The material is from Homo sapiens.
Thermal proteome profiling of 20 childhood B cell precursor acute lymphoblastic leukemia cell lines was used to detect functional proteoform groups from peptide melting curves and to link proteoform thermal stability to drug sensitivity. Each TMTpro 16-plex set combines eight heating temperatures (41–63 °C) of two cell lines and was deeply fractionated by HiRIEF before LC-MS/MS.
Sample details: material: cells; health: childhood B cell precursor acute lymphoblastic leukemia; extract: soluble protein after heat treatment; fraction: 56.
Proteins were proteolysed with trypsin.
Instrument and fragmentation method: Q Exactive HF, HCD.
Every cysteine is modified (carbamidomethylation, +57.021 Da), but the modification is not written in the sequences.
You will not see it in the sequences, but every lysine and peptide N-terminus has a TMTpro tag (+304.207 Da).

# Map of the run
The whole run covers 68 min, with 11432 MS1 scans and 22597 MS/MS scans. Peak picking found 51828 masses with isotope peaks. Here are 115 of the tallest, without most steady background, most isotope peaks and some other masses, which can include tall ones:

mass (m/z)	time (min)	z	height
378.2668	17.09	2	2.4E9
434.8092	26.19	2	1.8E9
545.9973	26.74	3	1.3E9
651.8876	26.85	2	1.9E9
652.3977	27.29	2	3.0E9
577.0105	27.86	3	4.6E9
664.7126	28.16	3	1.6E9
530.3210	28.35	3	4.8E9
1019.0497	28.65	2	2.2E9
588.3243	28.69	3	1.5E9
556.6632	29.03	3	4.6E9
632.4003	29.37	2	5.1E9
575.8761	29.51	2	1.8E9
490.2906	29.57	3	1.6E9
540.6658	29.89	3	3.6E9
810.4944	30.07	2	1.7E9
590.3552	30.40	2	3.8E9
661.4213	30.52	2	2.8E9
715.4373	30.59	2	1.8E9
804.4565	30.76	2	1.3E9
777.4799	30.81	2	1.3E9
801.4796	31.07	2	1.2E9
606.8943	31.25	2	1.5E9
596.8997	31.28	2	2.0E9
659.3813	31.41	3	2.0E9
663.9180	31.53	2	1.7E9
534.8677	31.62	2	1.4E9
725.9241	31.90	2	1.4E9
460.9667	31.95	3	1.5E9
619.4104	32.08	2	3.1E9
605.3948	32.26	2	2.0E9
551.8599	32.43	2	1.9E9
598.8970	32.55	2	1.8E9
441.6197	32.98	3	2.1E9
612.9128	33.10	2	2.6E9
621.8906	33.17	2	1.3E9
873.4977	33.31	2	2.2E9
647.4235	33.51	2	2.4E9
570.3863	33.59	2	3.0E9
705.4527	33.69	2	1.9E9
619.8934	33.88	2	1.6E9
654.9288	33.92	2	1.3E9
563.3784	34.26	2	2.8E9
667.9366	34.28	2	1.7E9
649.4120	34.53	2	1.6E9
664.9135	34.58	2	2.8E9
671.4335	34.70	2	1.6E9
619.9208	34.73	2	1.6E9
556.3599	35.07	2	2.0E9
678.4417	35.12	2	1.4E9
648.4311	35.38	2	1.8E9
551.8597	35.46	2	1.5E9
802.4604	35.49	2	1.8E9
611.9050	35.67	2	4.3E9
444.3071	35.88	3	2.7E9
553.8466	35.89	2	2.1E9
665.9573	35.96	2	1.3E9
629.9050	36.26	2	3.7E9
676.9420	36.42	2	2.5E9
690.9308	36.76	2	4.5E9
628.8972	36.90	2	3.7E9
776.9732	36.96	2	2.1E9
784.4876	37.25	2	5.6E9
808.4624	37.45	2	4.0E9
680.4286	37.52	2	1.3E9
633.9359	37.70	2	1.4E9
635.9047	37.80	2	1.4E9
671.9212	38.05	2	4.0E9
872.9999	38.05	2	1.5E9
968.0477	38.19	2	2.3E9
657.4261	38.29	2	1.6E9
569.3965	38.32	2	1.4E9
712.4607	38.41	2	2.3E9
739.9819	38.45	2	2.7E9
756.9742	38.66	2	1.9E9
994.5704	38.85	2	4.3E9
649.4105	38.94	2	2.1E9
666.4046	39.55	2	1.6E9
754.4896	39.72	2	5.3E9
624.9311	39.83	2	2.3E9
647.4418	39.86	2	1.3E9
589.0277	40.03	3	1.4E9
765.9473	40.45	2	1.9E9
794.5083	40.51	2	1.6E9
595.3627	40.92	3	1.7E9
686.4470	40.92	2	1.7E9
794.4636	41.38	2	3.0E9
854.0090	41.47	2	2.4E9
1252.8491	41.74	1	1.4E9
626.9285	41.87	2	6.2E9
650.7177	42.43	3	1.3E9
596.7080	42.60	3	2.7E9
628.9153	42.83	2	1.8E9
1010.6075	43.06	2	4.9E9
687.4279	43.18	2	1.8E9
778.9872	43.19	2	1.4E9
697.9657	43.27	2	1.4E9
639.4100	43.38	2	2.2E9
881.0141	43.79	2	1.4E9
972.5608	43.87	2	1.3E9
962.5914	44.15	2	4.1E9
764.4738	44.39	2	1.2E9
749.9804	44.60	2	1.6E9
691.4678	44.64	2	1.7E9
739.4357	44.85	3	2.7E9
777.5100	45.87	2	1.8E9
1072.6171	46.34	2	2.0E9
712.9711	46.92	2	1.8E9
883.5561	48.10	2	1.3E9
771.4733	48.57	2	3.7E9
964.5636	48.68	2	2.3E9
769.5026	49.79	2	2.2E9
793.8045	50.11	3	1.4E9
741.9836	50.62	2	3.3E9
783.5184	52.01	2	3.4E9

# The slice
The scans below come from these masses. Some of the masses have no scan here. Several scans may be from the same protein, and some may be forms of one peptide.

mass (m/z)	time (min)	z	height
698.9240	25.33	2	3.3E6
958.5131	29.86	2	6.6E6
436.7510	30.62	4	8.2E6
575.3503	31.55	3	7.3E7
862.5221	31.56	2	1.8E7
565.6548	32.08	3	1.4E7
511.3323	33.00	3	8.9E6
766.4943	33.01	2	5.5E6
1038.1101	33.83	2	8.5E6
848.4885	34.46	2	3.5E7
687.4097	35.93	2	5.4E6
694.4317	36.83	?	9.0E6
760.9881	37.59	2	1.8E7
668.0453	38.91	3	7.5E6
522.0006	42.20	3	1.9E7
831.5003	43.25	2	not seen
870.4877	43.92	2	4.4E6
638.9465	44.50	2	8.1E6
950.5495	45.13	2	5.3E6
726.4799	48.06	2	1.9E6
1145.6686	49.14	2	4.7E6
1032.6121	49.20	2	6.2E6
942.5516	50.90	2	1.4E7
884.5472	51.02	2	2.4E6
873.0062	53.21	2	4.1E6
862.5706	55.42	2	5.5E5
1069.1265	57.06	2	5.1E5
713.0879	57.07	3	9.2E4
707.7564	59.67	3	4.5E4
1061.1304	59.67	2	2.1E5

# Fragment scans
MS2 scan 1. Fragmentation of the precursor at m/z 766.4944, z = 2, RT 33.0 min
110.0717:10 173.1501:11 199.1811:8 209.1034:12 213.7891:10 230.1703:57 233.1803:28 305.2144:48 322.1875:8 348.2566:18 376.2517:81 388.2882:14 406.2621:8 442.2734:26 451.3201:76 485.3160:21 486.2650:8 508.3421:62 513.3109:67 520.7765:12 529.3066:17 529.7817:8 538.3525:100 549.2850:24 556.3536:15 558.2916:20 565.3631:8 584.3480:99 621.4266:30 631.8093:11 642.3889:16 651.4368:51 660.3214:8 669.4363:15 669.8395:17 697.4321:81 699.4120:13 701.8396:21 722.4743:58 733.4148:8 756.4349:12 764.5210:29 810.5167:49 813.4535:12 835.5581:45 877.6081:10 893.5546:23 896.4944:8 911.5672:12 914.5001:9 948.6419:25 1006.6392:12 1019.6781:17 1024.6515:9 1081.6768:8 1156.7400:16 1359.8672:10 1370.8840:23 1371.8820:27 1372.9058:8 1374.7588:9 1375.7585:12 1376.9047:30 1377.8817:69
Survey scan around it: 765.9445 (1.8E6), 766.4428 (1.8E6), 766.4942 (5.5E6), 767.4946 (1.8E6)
Proposed peptide: AHAIITLGK
Estimated confidence: high, 99%
Ion assignments:
y1 +K: 451.3201
y2 +G: 508.3421
y3 +L: 621.4266
y4 +T: 722.4743
y5 +I: 835.5581
y6 +I: 948.6419
y7 +A: 1019.6781
y8 +H: 1156.7400
b1 +A: 376.2517
b2 +H: 513.3109
b3 +A: 584.3480
b4 +I: 697.4321
b5 +I: 810.5167
b6 +T: 911.5672
b7 +L: 1024.6515
b8 +G: 1081.6768
b6-H2O: 893.5546
b7-H2O: 1006.6392
a1: 348.2566
a2: 485.3160
a3: 556.3536
a4: 669.4363
int HA: 209.1034
int HAI: 322.1875
immonium H: 110.0717
intact tag: 305.2144

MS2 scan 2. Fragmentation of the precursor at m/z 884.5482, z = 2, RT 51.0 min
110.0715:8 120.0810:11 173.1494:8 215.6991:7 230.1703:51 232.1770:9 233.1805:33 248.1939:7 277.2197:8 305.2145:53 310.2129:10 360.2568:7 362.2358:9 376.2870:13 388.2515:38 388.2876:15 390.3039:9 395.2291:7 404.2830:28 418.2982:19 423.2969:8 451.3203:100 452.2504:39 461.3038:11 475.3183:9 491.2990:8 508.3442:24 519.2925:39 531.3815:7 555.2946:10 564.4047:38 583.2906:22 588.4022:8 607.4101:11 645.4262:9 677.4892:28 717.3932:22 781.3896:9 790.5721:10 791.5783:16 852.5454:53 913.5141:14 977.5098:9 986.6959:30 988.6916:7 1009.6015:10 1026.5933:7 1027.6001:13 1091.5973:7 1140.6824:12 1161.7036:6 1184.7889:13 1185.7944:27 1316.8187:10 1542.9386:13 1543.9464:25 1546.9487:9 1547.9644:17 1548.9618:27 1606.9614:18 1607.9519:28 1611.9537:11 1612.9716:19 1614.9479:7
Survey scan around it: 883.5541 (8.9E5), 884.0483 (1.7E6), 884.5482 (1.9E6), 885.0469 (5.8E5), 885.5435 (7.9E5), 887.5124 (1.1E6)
Proposed peptide: M(+15.99)MPTPVILLK via the M+1 peak
Estimated confidence: high, 99%
Ion assignments:
y1 +K: 451.3203
y2 +L: 564.4047
y3 +L: 677.4892
y4 +I: 790.5721
y6 +PV: 986.6959
y8 +PT: 1184.7889
b1 +M(+15.99): 452.2504
b2 +M: 583.2906
b4 +PT: 781.3896
b6 +PV: 977.5098
b2-CH4SO: 519.2925
b4-CH4SO: 717.3932
b6-CH4SO: 913.5141
b7-CH4SO: 1026.5933
a2: 555.2946
int PVI: 310.2129
int PTPV: 395.2291
int PVIL: 423.2969
intact tag: 305.2145
y4 isotope: 791.5783
b7-CH4SO isotope: 1027.6001
y8 isotope: 1185.7944

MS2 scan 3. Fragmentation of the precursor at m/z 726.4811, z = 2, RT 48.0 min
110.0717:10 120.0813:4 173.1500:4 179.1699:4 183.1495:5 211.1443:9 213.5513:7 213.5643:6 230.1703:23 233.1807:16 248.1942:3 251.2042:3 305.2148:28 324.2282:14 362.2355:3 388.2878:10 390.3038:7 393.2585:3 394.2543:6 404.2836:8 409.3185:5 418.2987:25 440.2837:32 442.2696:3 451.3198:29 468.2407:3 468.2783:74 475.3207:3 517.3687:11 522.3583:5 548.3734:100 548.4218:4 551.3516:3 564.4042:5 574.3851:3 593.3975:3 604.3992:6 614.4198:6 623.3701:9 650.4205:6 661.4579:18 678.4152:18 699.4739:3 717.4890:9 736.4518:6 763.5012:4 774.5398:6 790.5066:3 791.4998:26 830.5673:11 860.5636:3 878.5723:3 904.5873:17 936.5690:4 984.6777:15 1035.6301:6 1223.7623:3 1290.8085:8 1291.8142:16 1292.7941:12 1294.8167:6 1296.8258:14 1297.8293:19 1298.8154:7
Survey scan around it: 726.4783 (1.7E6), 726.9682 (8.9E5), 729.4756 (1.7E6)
Proposed peptide: YPLLLPK
Estimated confidence: fairly high, 95%
Ion assignments:
y1 +K: 451.3198
y2 +P: 548.3734
y3 +L: 661.4579
y4 +L: 774.5398
y6 +PL: 984.6777
b1 +Y: 468.2783
b3 +PL: 678.4152
b4 +L: 791.4998
b5 +L: 904.5873
a1: 440.2837
a3: 650.4205
a4: 763.5012
int PL-CO: 183.1495
int PL: 211.1443
int PLL: 324.2282
intact tag: 305.2148

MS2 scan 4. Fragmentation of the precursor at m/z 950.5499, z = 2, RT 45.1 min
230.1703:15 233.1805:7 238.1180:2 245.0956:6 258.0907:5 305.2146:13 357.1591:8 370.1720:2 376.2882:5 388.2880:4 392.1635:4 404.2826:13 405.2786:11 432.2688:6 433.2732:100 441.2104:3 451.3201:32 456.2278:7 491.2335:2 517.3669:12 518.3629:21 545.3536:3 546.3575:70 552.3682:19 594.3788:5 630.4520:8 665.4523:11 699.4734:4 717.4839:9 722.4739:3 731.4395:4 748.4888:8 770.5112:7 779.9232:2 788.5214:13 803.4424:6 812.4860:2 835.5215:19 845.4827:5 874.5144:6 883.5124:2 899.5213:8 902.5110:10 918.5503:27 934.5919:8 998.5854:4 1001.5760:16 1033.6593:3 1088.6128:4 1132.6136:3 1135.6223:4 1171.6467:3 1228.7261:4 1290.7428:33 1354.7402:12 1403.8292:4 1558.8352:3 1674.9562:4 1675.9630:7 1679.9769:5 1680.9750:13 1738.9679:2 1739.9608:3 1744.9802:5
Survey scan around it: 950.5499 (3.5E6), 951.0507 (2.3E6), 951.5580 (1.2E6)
Proposed peptide: QIPCVVSM(+15.99)LTK
Estimated confidence: high, 99%
Ion assignments:
y1 +K: 451.3201
y2 +T: 552.3682
y3 +L: 665.4523
y4 +M(+15.99): 812.4860
y5 +S: 899.5213
y6 +V: 998.5854
y9 +PCV: 1354.7402
b1 +Q: 433.2732
b2 +I: 546.3575
b4 +PC: 803.4424
b5 +V: 902.5110
b6 +V: 1001.5760
b7 +S: 1088.6128
y4-CH4SO: 748.4888
y5-CH4SO: 835.5215
y6-CH4SO: 934.5919
y7-CH4SO: 1033.6593
y9-CH4SO: 1290.7428
y10-CH4SO: 1403.8292
b8-CH4SO: 1171.6467
a1: 405.2786
a2: 518.3629
a5: 874.5144
parent-CH4SO++: 918.5503
int PC: 258.0907
int PCV: 357.1591
int PCVV: 456.2278
intact tag: 305.2146

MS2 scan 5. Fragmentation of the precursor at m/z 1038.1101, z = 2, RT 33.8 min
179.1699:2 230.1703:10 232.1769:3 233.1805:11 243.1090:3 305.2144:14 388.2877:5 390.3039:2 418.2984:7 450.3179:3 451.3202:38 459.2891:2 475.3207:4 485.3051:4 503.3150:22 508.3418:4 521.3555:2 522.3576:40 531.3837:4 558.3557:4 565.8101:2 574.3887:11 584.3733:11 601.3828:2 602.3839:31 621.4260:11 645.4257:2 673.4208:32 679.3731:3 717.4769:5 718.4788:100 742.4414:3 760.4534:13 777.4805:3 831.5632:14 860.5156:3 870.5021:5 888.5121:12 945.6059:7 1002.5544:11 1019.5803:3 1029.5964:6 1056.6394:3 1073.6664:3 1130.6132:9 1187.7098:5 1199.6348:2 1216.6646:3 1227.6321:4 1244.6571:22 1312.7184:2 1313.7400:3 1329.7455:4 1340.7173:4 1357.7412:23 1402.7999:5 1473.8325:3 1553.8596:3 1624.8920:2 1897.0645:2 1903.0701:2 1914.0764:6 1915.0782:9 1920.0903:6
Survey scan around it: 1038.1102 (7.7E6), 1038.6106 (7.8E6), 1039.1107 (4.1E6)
Proposed peptide: PTVASQNQNLPVAK
Estimated confidence: high, 99%
Ion assignments:
y1 +K: 451.3202
y2 +A: 522.3576
y3 +V: 621.4260
y4 +P: 718.4788
y5 +L: 831.5632
y6 +N: 945.6059
y7 +Q: 1073.6664
y8 +N: 1187.7098
y10 +SQ: 1402.7999
y11 +A: 1473.8325
b2 +PT: 503.3150
b3 +V: 602.3839
b4 +A: 673.4208
b5 +S: 760.4534
b6 +Q: 888.5121
b7 +N: 1002.5544
b8 +Q: 1130.6132
b9 +N: 1244.6571
b10 +L: 1357.7412
b12 +PV: 1553.8596
b13 +A: 1624.8920
y7-NH3: 1056.6394
b2-H2O: 485.3051
b3-H2O: 584.3733
b5-H2O: 742.4414
b6-H2O: 870.5021
b9-NH3: 1227.6321
b10-NH3: 1340.7173
a2: 475.3207
a3: 574.3887
a4: 645.4257
a6: 860.5156
a9: 1216.6646
a10: 1329.7455
parent-NH3++: 1029.5964
int QN: 243.1090
intact tag: 305.2144

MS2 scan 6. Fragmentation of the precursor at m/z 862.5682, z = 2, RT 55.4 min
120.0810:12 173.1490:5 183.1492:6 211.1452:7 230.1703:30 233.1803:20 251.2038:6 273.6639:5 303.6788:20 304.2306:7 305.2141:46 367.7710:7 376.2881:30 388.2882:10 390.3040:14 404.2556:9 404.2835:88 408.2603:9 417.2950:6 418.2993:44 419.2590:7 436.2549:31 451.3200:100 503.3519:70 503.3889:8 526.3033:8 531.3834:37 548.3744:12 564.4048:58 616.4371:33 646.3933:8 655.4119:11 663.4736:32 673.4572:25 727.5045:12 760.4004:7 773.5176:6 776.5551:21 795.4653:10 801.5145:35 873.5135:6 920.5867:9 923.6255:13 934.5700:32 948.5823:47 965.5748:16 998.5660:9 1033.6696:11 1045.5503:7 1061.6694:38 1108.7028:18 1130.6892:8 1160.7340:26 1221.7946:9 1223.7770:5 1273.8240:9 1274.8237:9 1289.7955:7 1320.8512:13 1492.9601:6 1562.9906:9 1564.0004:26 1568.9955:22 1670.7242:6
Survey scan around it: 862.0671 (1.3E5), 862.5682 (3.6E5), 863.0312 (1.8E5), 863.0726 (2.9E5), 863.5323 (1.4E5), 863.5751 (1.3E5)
Proposed peptide: VVLGQFLVLK
Estimated confidence: high, 99%
Ion assignments:
y1 +K: 451.3200
y2 +L: 564.4048
y3 +V: 663.4736
y4 +L: 776.5551
y5 +F: 923.6255
y7 +GQ: 1108.7028
y8 +L: 1221.7946
y9 +V: 1320.8512
b1 +V: 404.2835
b2 +V: 503.3519
b3 +L: 616.4371
b4 +G: 673.4572
b5 +Q: 801.5145
b6 +F: 948.5823
b7 +L: 1061.6694
b8 +V: 1160.7340
b9 +L: 1273.8240
a1: 376.2881
a5: 773.5176
a6: 920.5867
a7: 1033.6696
immonium F: 120.0810
intact tag: 305.2141
b9 isotope: 1274.8237

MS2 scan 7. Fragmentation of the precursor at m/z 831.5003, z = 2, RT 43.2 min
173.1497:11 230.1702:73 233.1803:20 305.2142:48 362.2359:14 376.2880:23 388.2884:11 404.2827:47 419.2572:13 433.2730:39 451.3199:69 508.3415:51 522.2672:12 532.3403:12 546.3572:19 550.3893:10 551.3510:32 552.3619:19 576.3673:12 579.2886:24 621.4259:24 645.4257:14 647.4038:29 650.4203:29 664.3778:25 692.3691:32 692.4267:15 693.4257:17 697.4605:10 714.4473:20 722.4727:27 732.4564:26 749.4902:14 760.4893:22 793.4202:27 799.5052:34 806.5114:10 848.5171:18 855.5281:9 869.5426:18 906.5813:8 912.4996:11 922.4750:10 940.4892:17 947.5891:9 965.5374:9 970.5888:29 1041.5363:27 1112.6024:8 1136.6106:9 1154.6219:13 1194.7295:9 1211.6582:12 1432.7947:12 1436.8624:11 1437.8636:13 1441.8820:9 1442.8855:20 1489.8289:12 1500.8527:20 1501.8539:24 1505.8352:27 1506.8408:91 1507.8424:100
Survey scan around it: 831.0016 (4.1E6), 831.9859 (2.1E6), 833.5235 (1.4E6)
Proposed peptide: QIFNGTFVK
Estimated confidence: fairly high, 90%
Ion assignments:
y1 +K: 451.3199
y2 +V: 550.3893
y3 +F: 697.4605
y5 +GT: 855.5281
b1 +Q: 433.2730
b2 +I: 546.3572
b3 +F: 693.4257
b6 +NGT: 965.5374
b7 +F: 1112.6024
y5-H2O++: 419.2572
intact tag: 305.2142

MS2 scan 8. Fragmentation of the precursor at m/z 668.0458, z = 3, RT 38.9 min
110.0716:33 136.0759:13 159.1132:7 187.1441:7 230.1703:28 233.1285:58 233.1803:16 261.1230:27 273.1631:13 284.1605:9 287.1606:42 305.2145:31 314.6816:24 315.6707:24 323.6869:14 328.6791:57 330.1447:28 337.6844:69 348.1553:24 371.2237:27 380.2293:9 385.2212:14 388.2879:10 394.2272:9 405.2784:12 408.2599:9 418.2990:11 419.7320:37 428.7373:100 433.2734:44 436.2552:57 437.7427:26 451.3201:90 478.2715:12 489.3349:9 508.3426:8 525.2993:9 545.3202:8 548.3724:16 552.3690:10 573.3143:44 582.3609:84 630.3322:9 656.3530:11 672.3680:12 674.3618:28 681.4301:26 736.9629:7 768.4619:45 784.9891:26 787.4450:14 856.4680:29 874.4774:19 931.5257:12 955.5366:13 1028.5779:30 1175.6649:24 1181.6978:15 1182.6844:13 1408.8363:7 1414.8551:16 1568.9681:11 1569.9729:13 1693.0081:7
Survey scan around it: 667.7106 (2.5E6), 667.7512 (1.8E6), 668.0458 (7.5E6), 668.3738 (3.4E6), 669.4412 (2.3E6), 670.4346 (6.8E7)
Proposed peptide: MHTISVPYSVMK via the M+1 peak
Estimated confidence: high, 99%
Ion assignments:
y1 +K: 451.3201
y2 +M: 582.3609
y3 +V: 681.4301
y4 +S: 768.4619
y5 +Y: 931.5257
y6 +P: 1028.5779
b1 +M: 436.2552
b2 +H: 573.3143
b2++: 287.1606
b3 +T: 674.3618
b3++: 337.6844
b4 +I: 787.4450
b4++: 394.2272
b5 +S: 874.4774
b5++: 437.7427
b3-H2O: 656.3530
b3-H2O++: 328.6791
b4-H2O++: 385.2212
b5-H2O: 856.4680
b5-H2O++: 428.7373
b6-H2O: 955.5366
b6-H2O++: 478.2715
a1: 408.2599
a2: 545.3202
int PY-CO: 233.1285
int PY: 261.1230
int SVP: 284.1605
int PYS-H2O: 330.1447
int PYS: 348.1553
immonium H: 110.0716
immonium Y: 136.0759
intact tag: 305.2145

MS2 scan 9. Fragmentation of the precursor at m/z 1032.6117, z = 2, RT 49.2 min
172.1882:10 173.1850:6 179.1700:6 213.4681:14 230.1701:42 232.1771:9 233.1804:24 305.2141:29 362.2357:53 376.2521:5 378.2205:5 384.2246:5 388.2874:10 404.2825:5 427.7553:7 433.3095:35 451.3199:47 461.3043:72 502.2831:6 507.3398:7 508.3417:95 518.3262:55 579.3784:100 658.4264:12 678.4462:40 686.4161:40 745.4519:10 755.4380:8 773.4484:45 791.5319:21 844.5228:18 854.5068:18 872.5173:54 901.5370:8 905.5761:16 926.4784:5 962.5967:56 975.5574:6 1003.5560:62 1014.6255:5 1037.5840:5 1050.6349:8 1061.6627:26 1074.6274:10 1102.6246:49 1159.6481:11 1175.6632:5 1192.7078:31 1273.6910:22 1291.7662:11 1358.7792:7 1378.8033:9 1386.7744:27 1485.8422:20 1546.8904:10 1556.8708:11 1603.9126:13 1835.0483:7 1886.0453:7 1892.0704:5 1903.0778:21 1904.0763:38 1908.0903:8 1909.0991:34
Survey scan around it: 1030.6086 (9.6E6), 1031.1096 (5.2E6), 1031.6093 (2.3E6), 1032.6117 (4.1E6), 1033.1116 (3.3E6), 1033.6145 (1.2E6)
Proposed peptide: GVGPASVMVGNLVAGK
Estimated confidence: high, 99%
Ion assignments:
y1 +K: 451.3199
y2 +G: 508.3417
y3 +A: 579.3784
y4 +V: 678.4462
y5 +L: 791.5319
y6 +N: 905.5761
y7 +G: 962.5967
y8 +V: 1061.6627
y9 +M: 1192.7078
y10 +V: 1291.7662
y11 +S: 1378.8033
y13 +PA: 1546.8904
y14 +G: 1603.9126
b1 +G: 362.2357
b2 +V: 461.3043
b3 +G: 518.3262
b5 +PA: 686.4161
b6 +S: 773.4484
b7 +V: 872.5173
b8 +M: 1003.5560
b9 +V: 1102.6246
b10 +G: 1159.6481
b11 +N: 1273.6910
b12 +L: 1386.7744
b13 +V: 1485.8422
b14 +A: 1556.8708
b6-H2O: 755.4380
b7-H2O: 854.5068
a2: 433.3095
a6: 745.4519
a7: 844.5228
a8: 975.5574
a9: 1074.6274
a12: 1358.7792
int VGNL: 384.2246
intact tag: 305.2141

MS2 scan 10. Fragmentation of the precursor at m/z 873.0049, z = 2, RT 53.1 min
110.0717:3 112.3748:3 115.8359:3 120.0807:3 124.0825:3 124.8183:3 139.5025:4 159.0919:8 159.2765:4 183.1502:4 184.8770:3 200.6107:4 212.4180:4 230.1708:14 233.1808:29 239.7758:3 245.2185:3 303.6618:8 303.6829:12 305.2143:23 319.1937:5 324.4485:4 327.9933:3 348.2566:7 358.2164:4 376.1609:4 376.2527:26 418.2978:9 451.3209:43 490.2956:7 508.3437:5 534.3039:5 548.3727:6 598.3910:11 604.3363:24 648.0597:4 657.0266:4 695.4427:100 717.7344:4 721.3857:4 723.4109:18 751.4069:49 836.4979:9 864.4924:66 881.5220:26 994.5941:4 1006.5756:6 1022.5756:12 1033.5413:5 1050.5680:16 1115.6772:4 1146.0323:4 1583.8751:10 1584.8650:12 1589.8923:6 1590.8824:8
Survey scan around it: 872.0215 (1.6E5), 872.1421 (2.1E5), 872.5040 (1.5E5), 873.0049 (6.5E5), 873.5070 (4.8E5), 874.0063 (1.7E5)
Proposed peptide: ANNFLWPFK
Estimated confidence: high, 99%
Ion assignments:
y1 +K: 451.3209
y2 +F: 598.3910
y3 +P: 695.4427
y4 +W: 881.5220
b1 +A: 376.2527
b2 +N: 490.2956
b3 +N: 604.3363
b4 +F: 751.4069
b5 +L: 864.4924
b6 +W: 1050.5680
b6-NH3: 1033.5413
a1: 348.2566
a4: 723.4109
a5: 836.4979
a6: 1022.5756
int NNF: 376.1609
immonium F: 120.0807
immonium W: 159.0919
intact tag: 305.2143

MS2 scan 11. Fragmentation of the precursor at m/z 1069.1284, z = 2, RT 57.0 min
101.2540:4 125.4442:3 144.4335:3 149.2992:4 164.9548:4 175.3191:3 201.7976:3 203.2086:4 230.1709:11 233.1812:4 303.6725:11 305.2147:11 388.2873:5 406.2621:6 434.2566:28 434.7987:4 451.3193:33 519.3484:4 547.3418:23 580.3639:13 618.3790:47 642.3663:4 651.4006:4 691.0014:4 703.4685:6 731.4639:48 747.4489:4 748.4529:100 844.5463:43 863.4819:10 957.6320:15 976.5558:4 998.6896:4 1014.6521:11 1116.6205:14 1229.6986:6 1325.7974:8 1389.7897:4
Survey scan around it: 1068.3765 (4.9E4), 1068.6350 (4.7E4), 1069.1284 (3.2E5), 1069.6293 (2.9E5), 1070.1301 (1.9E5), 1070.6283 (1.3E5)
Proposed peptide: ELAILLGM(+15.99)LDPAEK
Estimated confidence: high, 99%
Ion assignments:
y1 +K: 451.3193
y2 +E: 580.3639
y3 +A: 651.4006
y4 +P: 748.4529
y5 +D: 863.4819
y6 +L: 976.5558
b1 +E: 434.2566
b2 +L: 547.3418
b3 +A: 618.3790
b4 +I: 731.4639
b5 +L: 844.5463
b6 +L: 957.6320
b7 +G: 1014.6521
b10 +M(+15.99)LD: 1389.7897
y8-CH4SO: 1116.6205
b10-CH4SO: 1325.7974
a1: 406.2621
a2: 519.3484
a4: 703.4685
intact tag: 305.2147

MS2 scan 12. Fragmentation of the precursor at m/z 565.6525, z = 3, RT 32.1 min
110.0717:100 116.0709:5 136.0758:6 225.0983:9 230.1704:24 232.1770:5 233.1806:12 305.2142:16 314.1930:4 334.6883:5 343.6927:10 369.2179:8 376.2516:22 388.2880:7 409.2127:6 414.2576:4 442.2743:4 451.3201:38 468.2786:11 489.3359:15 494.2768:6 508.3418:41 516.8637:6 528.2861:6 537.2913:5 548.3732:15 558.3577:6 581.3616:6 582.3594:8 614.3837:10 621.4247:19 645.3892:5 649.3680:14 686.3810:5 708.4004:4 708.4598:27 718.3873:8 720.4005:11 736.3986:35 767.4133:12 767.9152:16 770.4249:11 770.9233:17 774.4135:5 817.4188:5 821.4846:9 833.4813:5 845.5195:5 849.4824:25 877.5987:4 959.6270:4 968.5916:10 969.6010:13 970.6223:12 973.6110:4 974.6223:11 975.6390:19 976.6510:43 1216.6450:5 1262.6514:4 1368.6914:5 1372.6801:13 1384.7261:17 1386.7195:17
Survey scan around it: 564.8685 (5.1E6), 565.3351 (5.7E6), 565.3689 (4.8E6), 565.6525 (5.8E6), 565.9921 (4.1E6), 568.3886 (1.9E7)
Proposed peptide: RFEIACYK
Estimated confidence: fairly high, 90%
Ion assignments:
y1 +K: 451.3201
y2 +Y: 614.3837
y3 +C: 774.4135
b3++ +RFE: 369.2179
y7-H2O: 1216.6450
b3-NH3: 720.4005
b4-NH3: 833.4813
immonium Y: 136.0758
intact tag: 305.2142

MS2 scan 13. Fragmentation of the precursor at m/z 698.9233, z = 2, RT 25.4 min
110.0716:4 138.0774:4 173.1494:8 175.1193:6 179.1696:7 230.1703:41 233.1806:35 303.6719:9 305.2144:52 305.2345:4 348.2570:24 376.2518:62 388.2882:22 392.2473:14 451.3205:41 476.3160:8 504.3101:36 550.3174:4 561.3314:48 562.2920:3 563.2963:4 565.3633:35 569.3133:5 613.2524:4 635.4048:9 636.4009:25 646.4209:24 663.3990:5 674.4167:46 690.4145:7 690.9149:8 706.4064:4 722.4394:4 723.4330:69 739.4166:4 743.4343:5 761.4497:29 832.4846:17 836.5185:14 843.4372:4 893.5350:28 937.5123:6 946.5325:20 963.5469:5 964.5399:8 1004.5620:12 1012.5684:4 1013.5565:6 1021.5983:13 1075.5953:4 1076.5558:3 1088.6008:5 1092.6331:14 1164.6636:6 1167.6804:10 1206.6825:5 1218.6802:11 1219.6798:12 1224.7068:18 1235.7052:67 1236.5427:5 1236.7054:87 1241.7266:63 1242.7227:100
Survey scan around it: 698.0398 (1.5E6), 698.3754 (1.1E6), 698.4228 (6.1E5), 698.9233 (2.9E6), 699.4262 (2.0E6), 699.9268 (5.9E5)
Proposed peptide: AQGISANK
Estimated confidence: high, 99%
Ion assignments:
y1 +K: 451.3205
y2 +N: 565.3633
y3 +A: 636.4009
y4 +S: 723.4330
y5 +I: 836.5185
y6 +G: 893.5350
y7 +Q: 1021.5983
b1 +A: 376.2518
b2 +Q: 504.3101
b3 +G: 561.3314
b4 +I: 674.4167
b5 +S: 761.4497
b6 +A: 832.4846
b7 +N: 946.5325
y4-NH3: 706.4064
y7-NH3: 1004.5620
b5-H2O: 743.4343
a1: 348.2570
a2: 476.3160
a4: 646.4209
parent-NH3++: 690.4145
intact tag: 305.2144
parent-NH3++ isotope: 690.9149

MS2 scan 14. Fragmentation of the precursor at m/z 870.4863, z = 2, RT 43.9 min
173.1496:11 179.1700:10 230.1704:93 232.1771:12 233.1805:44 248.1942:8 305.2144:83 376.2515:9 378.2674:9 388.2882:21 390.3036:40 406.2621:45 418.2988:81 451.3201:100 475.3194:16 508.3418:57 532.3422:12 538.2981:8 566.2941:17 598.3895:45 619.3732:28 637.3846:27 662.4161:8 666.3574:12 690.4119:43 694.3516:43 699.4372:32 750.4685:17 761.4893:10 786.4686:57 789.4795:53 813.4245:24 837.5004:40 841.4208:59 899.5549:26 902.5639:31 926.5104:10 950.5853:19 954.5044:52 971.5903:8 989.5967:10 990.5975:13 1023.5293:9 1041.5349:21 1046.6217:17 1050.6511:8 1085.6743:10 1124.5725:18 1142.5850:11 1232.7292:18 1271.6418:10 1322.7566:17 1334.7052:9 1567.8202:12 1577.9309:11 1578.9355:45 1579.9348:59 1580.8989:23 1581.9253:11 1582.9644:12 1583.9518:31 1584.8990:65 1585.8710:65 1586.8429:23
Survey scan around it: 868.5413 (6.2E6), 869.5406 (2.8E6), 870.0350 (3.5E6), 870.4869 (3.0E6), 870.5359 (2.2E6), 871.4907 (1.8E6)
Proposed peptide: TCQFLSTFK
Estimated confidence: high, 99%
Ion assignments:
y1 +K: 451.3201
y2 +F: 598.3895
y3 +T: 699.4372
y4 +S: 786.4686
y5 +L: 899.5549
y6 +F: 1046.6217
y8 +CQ: 1334.7052
b1 +T: 406.2621
b2 +C: 566.2941
b3 +Q: 694.3516
b4 +F: 841.4208
b5 +L: 954.5044
b6 +S: 1041.5349
b7 +T: 1142.5850
b6-H2O: 1023.5293
b7-H2O: 1124.5725
b8-H2O: 1271.6418
a1: 378.2674
a2: 538.2981
a3: 666.3574
a4: 813.4245
a5: 926.5104
intact tag: 305.2144

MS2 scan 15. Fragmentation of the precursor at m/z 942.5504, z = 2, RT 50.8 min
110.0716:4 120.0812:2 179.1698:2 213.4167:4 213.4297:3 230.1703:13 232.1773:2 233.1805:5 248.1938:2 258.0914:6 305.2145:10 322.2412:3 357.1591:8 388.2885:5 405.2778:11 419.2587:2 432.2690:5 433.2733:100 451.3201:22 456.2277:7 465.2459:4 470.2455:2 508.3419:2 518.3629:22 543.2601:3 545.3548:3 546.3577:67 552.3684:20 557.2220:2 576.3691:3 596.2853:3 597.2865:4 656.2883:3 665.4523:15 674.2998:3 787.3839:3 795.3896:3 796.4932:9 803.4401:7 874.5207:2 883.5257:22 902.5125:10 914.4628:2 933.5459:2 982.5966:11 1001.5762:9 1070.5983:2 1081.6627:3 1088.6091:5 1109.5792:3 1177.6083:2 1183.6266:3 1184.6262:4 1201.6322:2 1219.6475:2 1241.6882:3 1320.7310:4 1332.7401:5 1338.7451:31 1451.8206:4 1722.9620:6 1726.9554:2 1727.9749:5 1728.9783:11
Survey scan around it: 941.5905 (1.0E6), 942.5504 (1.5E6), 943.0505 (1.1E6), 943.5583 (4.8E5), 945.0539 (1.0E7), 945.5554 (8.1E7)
Relative to scan 4, this peptide measures about 16.00 Da lighter. The peaks in common include scan 4's b2, b4, b5, b6, b7, y1, y2 and y3. Shifted by that mass: that scan's y4 to 796.4932, y5 to 883.5257, y6 to 982.5966, y9 to 1338.7451.
Proposed peptide: QIPCVVSMLTK
Estimated confidence: high, 99%
Ion assignments:
y1 +K: 451.3201
y2 +T: 552.3684
y3 +L: 665.4523
y4 +M: 796.4932
y5 +S: 883.5257
y6 +V: 982.5966
y7 +V: 1081.6627
y8 +C: 1241.6882
y9 +P: 1338.7451
y10 +I: 1451.8206
b1 +Q: 433.2733
b2 +I: 546.3577
b4 +PC: 803.4401
b5 +V: 902.5125
b6 +V: 1001.5762
b7 +S: 1088.6091
b8 +M: 1219.6475
b9 +L: 1332.7401
y9-H2O: 1320.7310
b7-H2O: 1070.5983
b8-H2O: 1201.6322
a1: 405.2778
a2: 518.3629
a5: 874.5207
parent-H2O++: 933.5459
int PC: 258.0914
int PCV: 357.1591
int PCVV: 456.2277
int IPCV: 470.2455
int PCVVS: 543.2601
int PCVVSM: 674.2998
intact tag: 305.2145

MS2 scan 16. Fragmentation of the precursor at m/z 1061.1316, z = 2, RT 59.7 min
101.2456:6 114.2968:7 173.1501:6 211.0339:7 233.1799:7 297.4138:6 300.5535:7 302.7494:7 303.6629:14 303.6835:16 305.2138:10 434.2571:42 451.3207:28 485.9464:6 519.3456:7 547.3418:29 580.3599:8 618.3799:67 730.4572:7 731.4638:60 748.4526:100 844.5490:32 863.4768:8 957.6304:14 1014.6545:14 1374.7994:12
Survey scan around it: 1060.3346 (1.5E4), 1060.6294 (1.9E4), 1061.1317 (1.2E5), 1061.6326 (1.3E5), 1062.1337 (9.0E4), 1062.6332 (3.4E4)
Compared with scan 11, this peptide measures about 15.99 Da lighter. The peaks in common include that scan's b4, b5, b6, b7, y1, y2, y4 and y5.
Proposed peptide: ELAILLGMLDPAEK
Estimated confidence: high, 99%
Ion assignments:
y1 +K: 451.3207
y2 +E: 580.3599
y4 +PA: 748.4526
y5 +D: 863.4768
b1 +E: 434.2571
b2 +L: 547.3418
b3 +A: 618.3799
b4 +I: 731.4638
b5 +L: 844.5490
b6 +L: 957.6304
b7 +G: 1014.6545
a2: 519.3456
intact tag: 305.2138

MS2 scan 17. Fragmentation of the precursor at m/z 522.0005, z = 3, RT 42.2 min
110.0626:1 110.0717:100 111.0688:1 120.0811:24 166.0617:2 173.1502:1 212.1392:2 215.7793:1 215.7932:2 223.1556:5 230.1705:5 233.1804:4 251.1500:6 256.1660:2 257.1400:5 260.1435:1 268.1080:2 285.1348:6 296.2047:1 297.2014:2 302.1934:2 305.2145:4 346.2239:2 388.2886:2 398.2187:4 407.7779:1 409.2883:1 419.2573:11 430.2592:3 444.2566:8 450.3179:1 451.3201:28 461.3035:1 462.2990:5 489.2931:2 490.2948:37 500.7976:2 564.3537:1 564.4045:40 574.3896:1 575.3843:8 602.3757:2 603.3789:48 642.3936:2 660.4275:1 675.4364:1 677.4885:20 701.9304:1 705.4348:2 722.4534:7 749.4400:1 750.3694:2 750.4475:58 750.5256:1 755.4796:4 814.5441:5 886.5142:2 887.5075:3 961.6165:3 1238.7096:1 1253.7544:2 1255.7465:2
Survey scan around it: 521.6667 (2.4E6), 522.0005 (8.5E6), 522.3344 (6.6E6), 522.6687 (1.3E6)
Proposed peptide: NAIFHLLK
Estimated confidence: high, 99%
Ion assignments:
y1 +K: 451.3201
y2 +L: 564.4045
y3 +L: 677.4885
y4 +H: 814.5441
y4++: 407.7779
y5 +F: 961.6165
b1 +N: 419.2573
b2 +A: 490.2948
b3 +I: 603.3789
b4 +F: 750.4475
b5 +H: 887.5075
b5++: 444.2566
b6++ +L: 500.7976
a2: 462.2990
a3: 575.3843
a4: 722.4534
int HL-CO: 223.1556
int HL: 251.1500
int FH-CO: 257.1400
int FH: 285.1348
int IFH: 398.2187
immonium H: 110.0717
immonium F: 120.0811
intact tag: 305.2145

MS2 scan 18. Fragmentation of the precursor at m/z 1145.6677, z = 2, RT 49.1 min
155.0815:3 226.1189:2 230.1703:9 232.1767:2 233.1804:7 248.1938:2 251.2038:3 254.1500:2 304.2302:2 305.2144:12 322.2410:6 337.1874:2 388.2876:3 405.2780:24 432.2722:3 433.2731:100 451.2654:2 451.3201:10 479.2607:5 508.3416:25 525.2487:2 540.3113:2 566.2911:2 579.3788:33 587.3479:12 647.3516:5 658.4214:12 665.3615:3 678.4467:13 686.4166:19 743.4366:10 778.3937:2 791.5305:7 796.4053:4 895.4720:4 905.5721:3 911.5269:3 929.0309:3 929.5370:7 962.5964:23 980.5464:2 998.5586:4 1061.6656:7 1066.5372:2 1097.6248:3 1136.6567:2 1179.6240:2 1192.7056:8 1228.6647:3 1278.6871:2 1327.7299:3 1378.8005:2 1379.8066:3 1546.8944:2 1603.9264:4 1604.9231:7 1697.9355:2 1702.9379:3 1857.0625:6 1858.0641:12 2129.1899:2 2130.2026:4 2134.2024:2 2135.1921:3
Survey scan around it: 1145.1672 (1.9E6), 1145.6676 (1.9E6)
Proposed peptide: QPGVGPASVMVGNLVAGK via the M+1 peak
Estimated confidence: high, 99%
Ion assignments:
y1 +K: 451.3201
y2 +G: 508.3416
y3 +A: 579.3788
y4 +V: 678.4467
y5 +L: 791.5305
y6 +N: 905.5721
y7 +G: 962.5964
y8 +V: 1061.6656
y9 +M: 1192.7056
y11 +SV: 1378.8005
y13 +PA: 1546.8944
y14 +G: 1603.9264
y17 +PGV: 1857.0625
y17++: 929.0309
b1 +Q: 433.2731
b3 +PG: 587.3479
b4 +V: 686.4166
b5 +G: 743.4366
b7 +PA: 911.5269
b8 +S: 998.5586
b9 +V: 1097.6248
b10 +M: 1228.6647
b11 +V: 1327.7299
b8-H2O: 980.5464
a1: 405.2780
a4: 658.4214
parent-NH3++: 1136.6567
int PG: 155.0815
int GPA: 226.1189
int PGV: 254.1500
int PGVGPA: 479.2607
intact tag: 305.2144
y17++ isotope: 929.5370
y11 isotope: 1379.8066
y14 isotope: 1604.9231
y17 isotope: 1858.0641

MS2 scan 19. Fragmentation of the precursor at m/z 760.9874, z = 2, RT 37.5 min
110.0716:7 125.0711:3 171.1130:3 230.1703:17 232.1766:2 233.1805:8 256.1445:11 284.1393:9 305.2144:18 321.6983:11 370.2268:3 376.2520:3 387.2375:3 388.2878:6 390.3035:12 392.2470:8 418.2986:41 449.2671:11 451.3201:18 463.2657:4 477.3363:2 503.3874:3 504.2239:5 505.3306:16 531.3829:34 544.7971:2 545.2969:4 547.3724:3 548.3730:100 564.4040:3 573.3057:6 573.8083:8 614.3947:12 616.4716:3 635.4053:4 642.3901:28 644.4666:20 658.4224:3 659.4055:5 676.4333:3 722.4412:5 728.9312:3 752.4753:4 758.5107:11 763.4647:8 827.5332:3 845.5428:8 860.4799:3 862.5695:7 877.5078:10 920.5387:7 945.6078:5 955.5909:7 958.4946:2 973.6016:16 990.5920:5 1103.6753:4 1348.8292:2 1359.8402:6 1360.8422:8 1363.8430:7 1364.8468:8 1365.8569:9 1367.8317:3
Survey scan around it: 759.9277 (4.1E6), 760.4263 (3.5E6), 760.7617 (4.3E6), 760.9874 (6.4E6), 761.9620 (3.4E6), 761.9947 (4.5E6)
Proposed peptide: LLINSQPK
Estimated confidence: high, 99%
Ion assignments:
y1 +K: 451.3201
y2 +P: 548.3730
y3 +Q: 676.4333
y4 +S: 763.4647
y5 +N: 877.5078
y6 +I: 990.5920
y7 +L: 1103.6753
b1 +L: 418.2986
b2 +L: 531.3829
b3 +I: 644.4666
b4 +N: 758.5107
b5 +S: 845.5428
b6 +Q: 973.6016
y3-H2O: 658.4224
y3-NH3: 659.4055
y5-NH3: 860.4799
b5-H2O: 827.5332
b6-H2O: 955.5909
a1: 390.3035
a2: 503.3874
a3: 616.4716
a6: 945.6078
parent-NH3++: 752.4753
intact tag: 305.2144

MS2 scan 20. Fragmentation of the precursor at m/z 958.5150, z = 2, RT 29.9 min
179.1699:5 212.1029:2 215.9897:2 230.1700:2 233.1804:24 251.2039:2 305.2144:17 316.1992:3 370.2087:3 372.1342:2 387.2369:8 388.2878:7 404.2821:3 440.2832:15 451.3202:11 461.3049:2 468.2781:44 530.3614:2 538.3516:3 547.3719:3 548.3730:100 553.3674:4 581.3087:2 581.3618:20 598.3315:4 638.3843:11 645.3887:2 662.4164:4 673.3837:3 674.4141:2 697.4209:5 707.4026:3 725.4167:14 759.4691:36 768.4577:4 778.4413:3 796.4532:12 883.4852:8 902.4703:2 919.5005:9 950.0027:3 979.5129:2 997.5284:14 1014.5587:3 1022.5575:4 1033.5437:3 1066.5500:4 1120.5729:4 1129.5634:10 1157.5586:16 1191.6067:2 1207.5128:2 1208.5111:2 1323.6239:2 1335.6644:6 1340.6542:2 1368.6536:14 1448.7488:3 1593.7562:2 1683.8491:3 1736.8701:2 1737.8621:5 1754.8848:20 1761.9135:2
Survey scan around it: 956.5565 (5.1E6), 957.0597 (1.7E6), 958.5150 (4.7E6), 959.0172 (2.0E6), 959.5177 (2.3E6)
Proposed peptide: YLGSASNCPNPK
Estimated confidence: high, 99%
Ion assignments:
y1 +K: 451.3202
y2 +P: 548.3730
y3 +N: 662.4164
y4 +P: 759.4691
y5 +C: 919.5005
y6 +N: 1033.5437
y7 +S: 1120.5729
y8 +A: 1191.6067
y10 +GS: 1335.6644
y11 +L: 1448.7488
b1 +Y: 468.2781
b2 +L: 581.3618
b3 +G: 638.3843
b4 +S: 725.4167
b5 +A: 796.4532
b6 +S: 883.4852
b7 +N: 997.5284
b8 +C: 1157.5586
b10 +PN: 1368.6536
y2-H2O: 530.3614
y3-NH3: 645.3887
y5-NH3: 902.4703
b4-H2O: 707.4026
b5-H2O: 778.4413
b7-H2O: 979.5129
a1: 440.2832
a2: 553.3674
a4: 697.4209
a5: 768.4577
a8: 1129.5634
a10: 1340.6542
parent-NH3++: 950.0027
int PN: 212.1029
int NCP: 372.1342
intact tag: 305.2144

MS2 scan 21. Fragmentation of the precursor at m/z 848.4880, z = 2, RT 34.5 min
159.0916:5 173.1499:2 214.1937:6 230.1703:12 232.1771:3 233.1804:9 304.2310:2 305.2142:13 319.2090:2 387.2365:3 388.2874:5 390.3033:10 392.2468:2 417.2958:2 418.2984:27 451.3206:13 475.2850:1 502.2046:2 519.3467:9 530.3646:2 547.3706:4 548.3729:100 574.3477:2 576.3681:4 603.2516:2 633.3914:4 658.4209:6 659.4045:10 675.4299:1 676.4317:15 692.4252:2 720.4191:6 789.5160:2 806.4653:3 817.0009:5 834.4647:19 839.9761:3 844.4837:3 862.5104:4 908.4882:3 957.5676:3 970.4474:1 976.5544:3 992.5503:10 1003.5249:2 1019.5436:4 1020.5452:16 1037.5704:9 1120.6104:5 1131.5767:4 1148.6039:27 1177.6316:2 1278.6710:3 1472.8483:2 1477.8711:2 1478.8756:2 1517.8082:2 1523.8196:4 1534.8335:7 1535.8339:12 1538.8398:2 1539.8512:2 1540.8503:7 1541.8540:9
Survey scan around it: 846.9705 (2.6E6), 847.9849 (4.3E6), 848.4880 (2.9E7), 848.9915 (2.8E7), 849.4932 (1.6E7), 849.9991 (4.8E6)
Proposed peptide: LTGGSNWQPK
Estimated confidence: high, 99%
Ion assignments:
y1 +K: 451.3206
y2 +P: 548.3729
y3 +Q: 676.4317
y4 +W: 862.5104
y5 +N: 976.5544
y7 +GS: 1120.6104
y8 +G: 1177.6316
y9 +T: 1278.6710
b1 +L: 418.2984
b2 +T: 519.3467
b3 +G: 576.3681
b4 +G: 633.3914
b5 +S: 720.4191
b6 +N: 834.4647
b7 +W: 1020.5452
b8 +Q: 1148.6039
y2-H2O: 530.3646
y3-H2O: 658.4209
y3-NH3: 659.4045
b7-NH3: 1003.5249
b8-NH3: 1131.5767
a1: 390.3033
a5: 692.4252
a6: 806.4653
a7: 992.5503
parent-NH3++: 839.9761
immonium W: 159.0916
intact tag: 305.2142

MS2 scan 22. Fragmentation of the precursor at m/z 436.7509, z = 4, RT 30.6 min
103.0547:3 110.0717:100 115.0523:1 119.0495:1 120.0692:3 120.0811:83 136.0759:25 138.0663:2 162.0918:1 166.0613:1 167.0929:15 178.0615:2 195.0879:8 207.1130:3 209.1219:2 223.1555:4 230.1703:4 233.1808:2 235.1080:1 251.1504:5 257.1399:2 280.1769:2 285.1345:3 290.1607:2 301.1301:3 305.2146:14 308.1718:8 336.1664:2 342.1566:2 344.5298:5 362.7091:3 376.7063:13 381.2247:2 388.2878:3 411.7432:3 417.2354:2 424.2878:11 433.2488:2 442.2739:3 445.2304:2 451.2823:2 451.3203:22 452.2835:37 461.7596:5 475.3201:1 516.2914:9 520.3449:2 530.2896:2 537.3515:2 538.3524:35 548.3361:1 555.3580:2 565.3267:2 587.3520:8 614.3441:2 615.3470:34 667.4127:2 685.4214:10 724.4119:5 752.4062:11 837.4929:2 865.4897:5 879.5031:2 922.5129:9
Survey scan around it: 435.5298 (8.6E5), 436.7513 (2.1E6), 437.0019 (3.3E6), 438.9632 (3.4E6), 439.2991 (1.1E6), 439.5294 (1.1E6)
Proposed peptide: FYHLGHFSK
Estimated confidence: high, 99%
Ion assignments:
y1 +K: 451.3203
y2 +S: 538.3524
y3 +F: 685.4214
y4++ +H: 411.7432
y5 +G: 879.5031
y7++ +HL: 565.3267
b1 +F: 452.2835
b2 +Y: 615.3470
b3 +H: 752.4062
b3++: 376.7063
b4 +L: 865.4897
b4++: 433.2488
b5 +G: 922.5129
b5++: 461.7596
b6++ +H: 530.2896
y2-H2O: 520.3449
y3-H2O: 667.4127
a1: 424.2878
a2: 587.3520
a3: 724.4119
a4: 837.4929
int GH-CO: 167.0929
int GH: 195.0879
int FS-CO: 207.1130
int HL-CO: 223.1555
int FS: 235.1080
int HL: 251.1504
int HF-CO: 257.1399
int HF: 285.1345
int YH: 301.1301
int HLG: 308.1718
int GHF: 342.1566
int HLGH: 445.2304
immonium H: 110.0717
immonium F: 120.0811
immonium Y: 136.0759
intact tag: 305.2146

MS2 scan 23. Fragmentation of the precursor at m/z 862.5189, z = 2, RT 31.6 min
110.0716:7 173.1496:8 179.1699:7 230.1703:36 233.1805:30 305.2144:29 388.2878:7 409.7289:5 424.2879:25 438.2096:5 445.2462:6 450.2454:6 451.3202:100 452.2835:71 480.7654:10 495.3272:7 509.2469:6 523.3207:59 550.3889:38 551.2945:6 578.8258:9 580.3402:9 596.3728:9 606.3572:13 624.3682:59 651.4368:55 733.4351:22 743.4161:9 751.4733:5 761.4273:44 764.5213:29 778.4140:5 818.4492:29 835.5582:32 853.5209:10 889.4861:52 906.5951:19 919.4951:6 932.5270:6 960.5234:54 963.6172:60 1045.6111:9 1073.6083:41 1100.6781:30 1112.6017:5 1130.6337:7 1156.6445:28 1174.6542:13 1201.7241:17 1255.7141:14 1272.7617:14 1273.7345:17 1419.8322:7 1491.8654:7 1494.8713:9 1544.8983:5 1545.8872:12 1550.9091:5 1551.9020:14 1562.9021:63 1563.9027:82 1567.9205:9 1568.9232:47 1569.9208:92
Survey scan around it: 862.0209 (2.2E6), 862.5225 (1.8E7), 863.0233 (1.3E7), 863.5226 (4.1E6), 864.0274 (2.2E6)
Proposed peptide: FATHGAALTVK
Estimated confidence: high, 99%
Ion assignments:
y1 +K: 451.3202
y2 +V: 550.3889
y3 +T: 651.4368
y4 +L: 764.5213
y5 +A: 835.5582
y6 +A: 906.5951
y7 +G: 963.6172
y8 +H: 1100.6781
y9 +T: 1201.7241
y10 +A: 1272.7617
b1 +F: 452.2835
b2 +A: 523.3207
b3 +T: 624.3682
b4 +H: 761.4273
b5 +G: 818.4492
b5++: 409.7289
b6 +A: 889.4861
b6++: 445.2462
b7 +A: 960.5234
b7++: 480.7654
b8 +L: 1073.6083
b9 +T: 1174.6542
b10 +V: 1273.7345
b3-H2O: 606.3572
b4-H2O: 743.4161
b9-H2O: 1156.6445
b9-H2O++: 578.8258
b10-H2O: 1255.7141
a1: 424.2879
a2: 495.3272
a3: 596.3728
a4: 733.4351
a7: 932.5270
a8: 1045.6111
parent-H2O++: 853.5209
immonium H: 110.0716
intact tag: 305.2144

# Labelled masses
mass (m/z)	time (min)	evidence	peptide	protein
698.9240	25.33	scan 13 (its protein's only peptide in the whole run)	AQGISANK	NUP93 (rests on one peptide)
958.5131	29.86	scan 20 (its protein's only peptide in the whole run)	YLGSASNCPNPK	LRRC58 (rests on one peptide)
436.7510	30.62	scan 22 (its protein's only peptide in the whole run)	FYHLGHFSK	GBA1 (rests on one peptide)
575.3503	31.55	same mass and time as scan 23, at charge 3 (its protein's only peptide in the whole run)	FATHGAALTVK	PSPC1 (rests on one peptide)
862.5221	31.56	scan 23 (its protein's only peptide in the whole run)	FATHGAALTVK	PSPC1 (rests on one peptide)
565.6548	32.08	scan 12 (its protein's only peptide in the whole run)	RFEIACYK	SBDS (rests on one peptide)
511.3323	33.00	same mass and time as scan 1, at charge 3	AHAIITLGK	NCAPD3
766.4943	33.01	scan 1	AHAIITLGK	NCAPD3
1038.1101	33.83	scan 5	PTVASQNQNLPVAK	PICALM
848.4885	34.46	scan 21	LTGGSNWQPK	PICALM
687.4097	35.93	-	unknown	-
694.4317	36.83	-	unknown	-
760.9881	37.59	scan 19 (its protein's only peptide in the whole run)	LLINSQPK	NOPCHAP1 (rests on one peptide)
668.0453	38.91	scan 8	MHTISVPYSVMK via the M+1 peak	DIP2B
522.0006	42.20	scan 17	NAIFHLLK	NCAPD3
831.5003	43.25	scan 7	QIFNGTFVK	RPL7
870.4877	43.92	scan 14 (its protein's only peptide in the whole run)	TCQFLSTFK	SERPINB9 (rests on one peptide)
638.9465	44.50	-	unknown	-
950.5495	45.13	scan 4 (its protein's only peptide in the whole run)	QIPCVVSM(+15.99)LTK	CASP7 (rests on one peptide)
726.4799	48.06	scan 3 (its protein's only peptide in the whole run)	YPLLLPK	GON4L (or a close relative) (rests on one peptide)
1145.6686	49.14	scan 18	QPGVGPASVMVGNLVAGK via the M+1 peak	DIP2B
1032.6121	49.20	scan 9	GVGPASVMVGNLVAGK	DIP2B
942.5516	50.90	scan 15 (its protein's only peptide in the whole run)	QIPCVVSMLTK	CASP7 (rests on one peptide)
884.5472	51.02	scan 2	M(+15.99)MPTPVILLK via the M+1 peak	CCT7
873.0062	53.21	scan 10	ANNFLWPFK	RPL7
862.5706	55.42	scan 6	VVLGQFLVLK	BANF1
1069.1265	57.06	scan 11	ELAILLGM(+15.99)LDPAEK	PRDX6
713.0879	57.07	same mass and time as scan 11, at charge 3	ELAILLGM(+15.99)LDPAEK	PRDX6
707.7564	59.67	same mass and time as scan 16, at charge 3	ELAILLGMLDPAEK	PRDX6
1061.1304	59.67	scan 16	ELAILLGMLDPAEK	PRDX6

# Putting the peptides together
- Scans 1 and 17: 2 peptides of Condensin-2 complex subunit D3 (NCAPD3, P42695). These scans cover residues 214-221 and 921-929 of its 1498 residues.
- Scans 5 and 21: 2 peptides of Phosphatidylinositol-binding clathrin assembly protein (PICALM, Q13492). These scans cover residues 516-529 and 572-581 of its 652 residues.
- Scans 7 and 10: 2 peptides of Large ribosomal subunit protein uL30 (RPL7, P18124). These scans cover residues 116-124 and 204-212 of its 248 residues.
- Scans 8, 9 and 18: 3 peptides of Disco-interacting protein 2 homolog B (DIP2B, Q9P265). These scans cover residues 579-590 and 949-966 of its 1576 residues.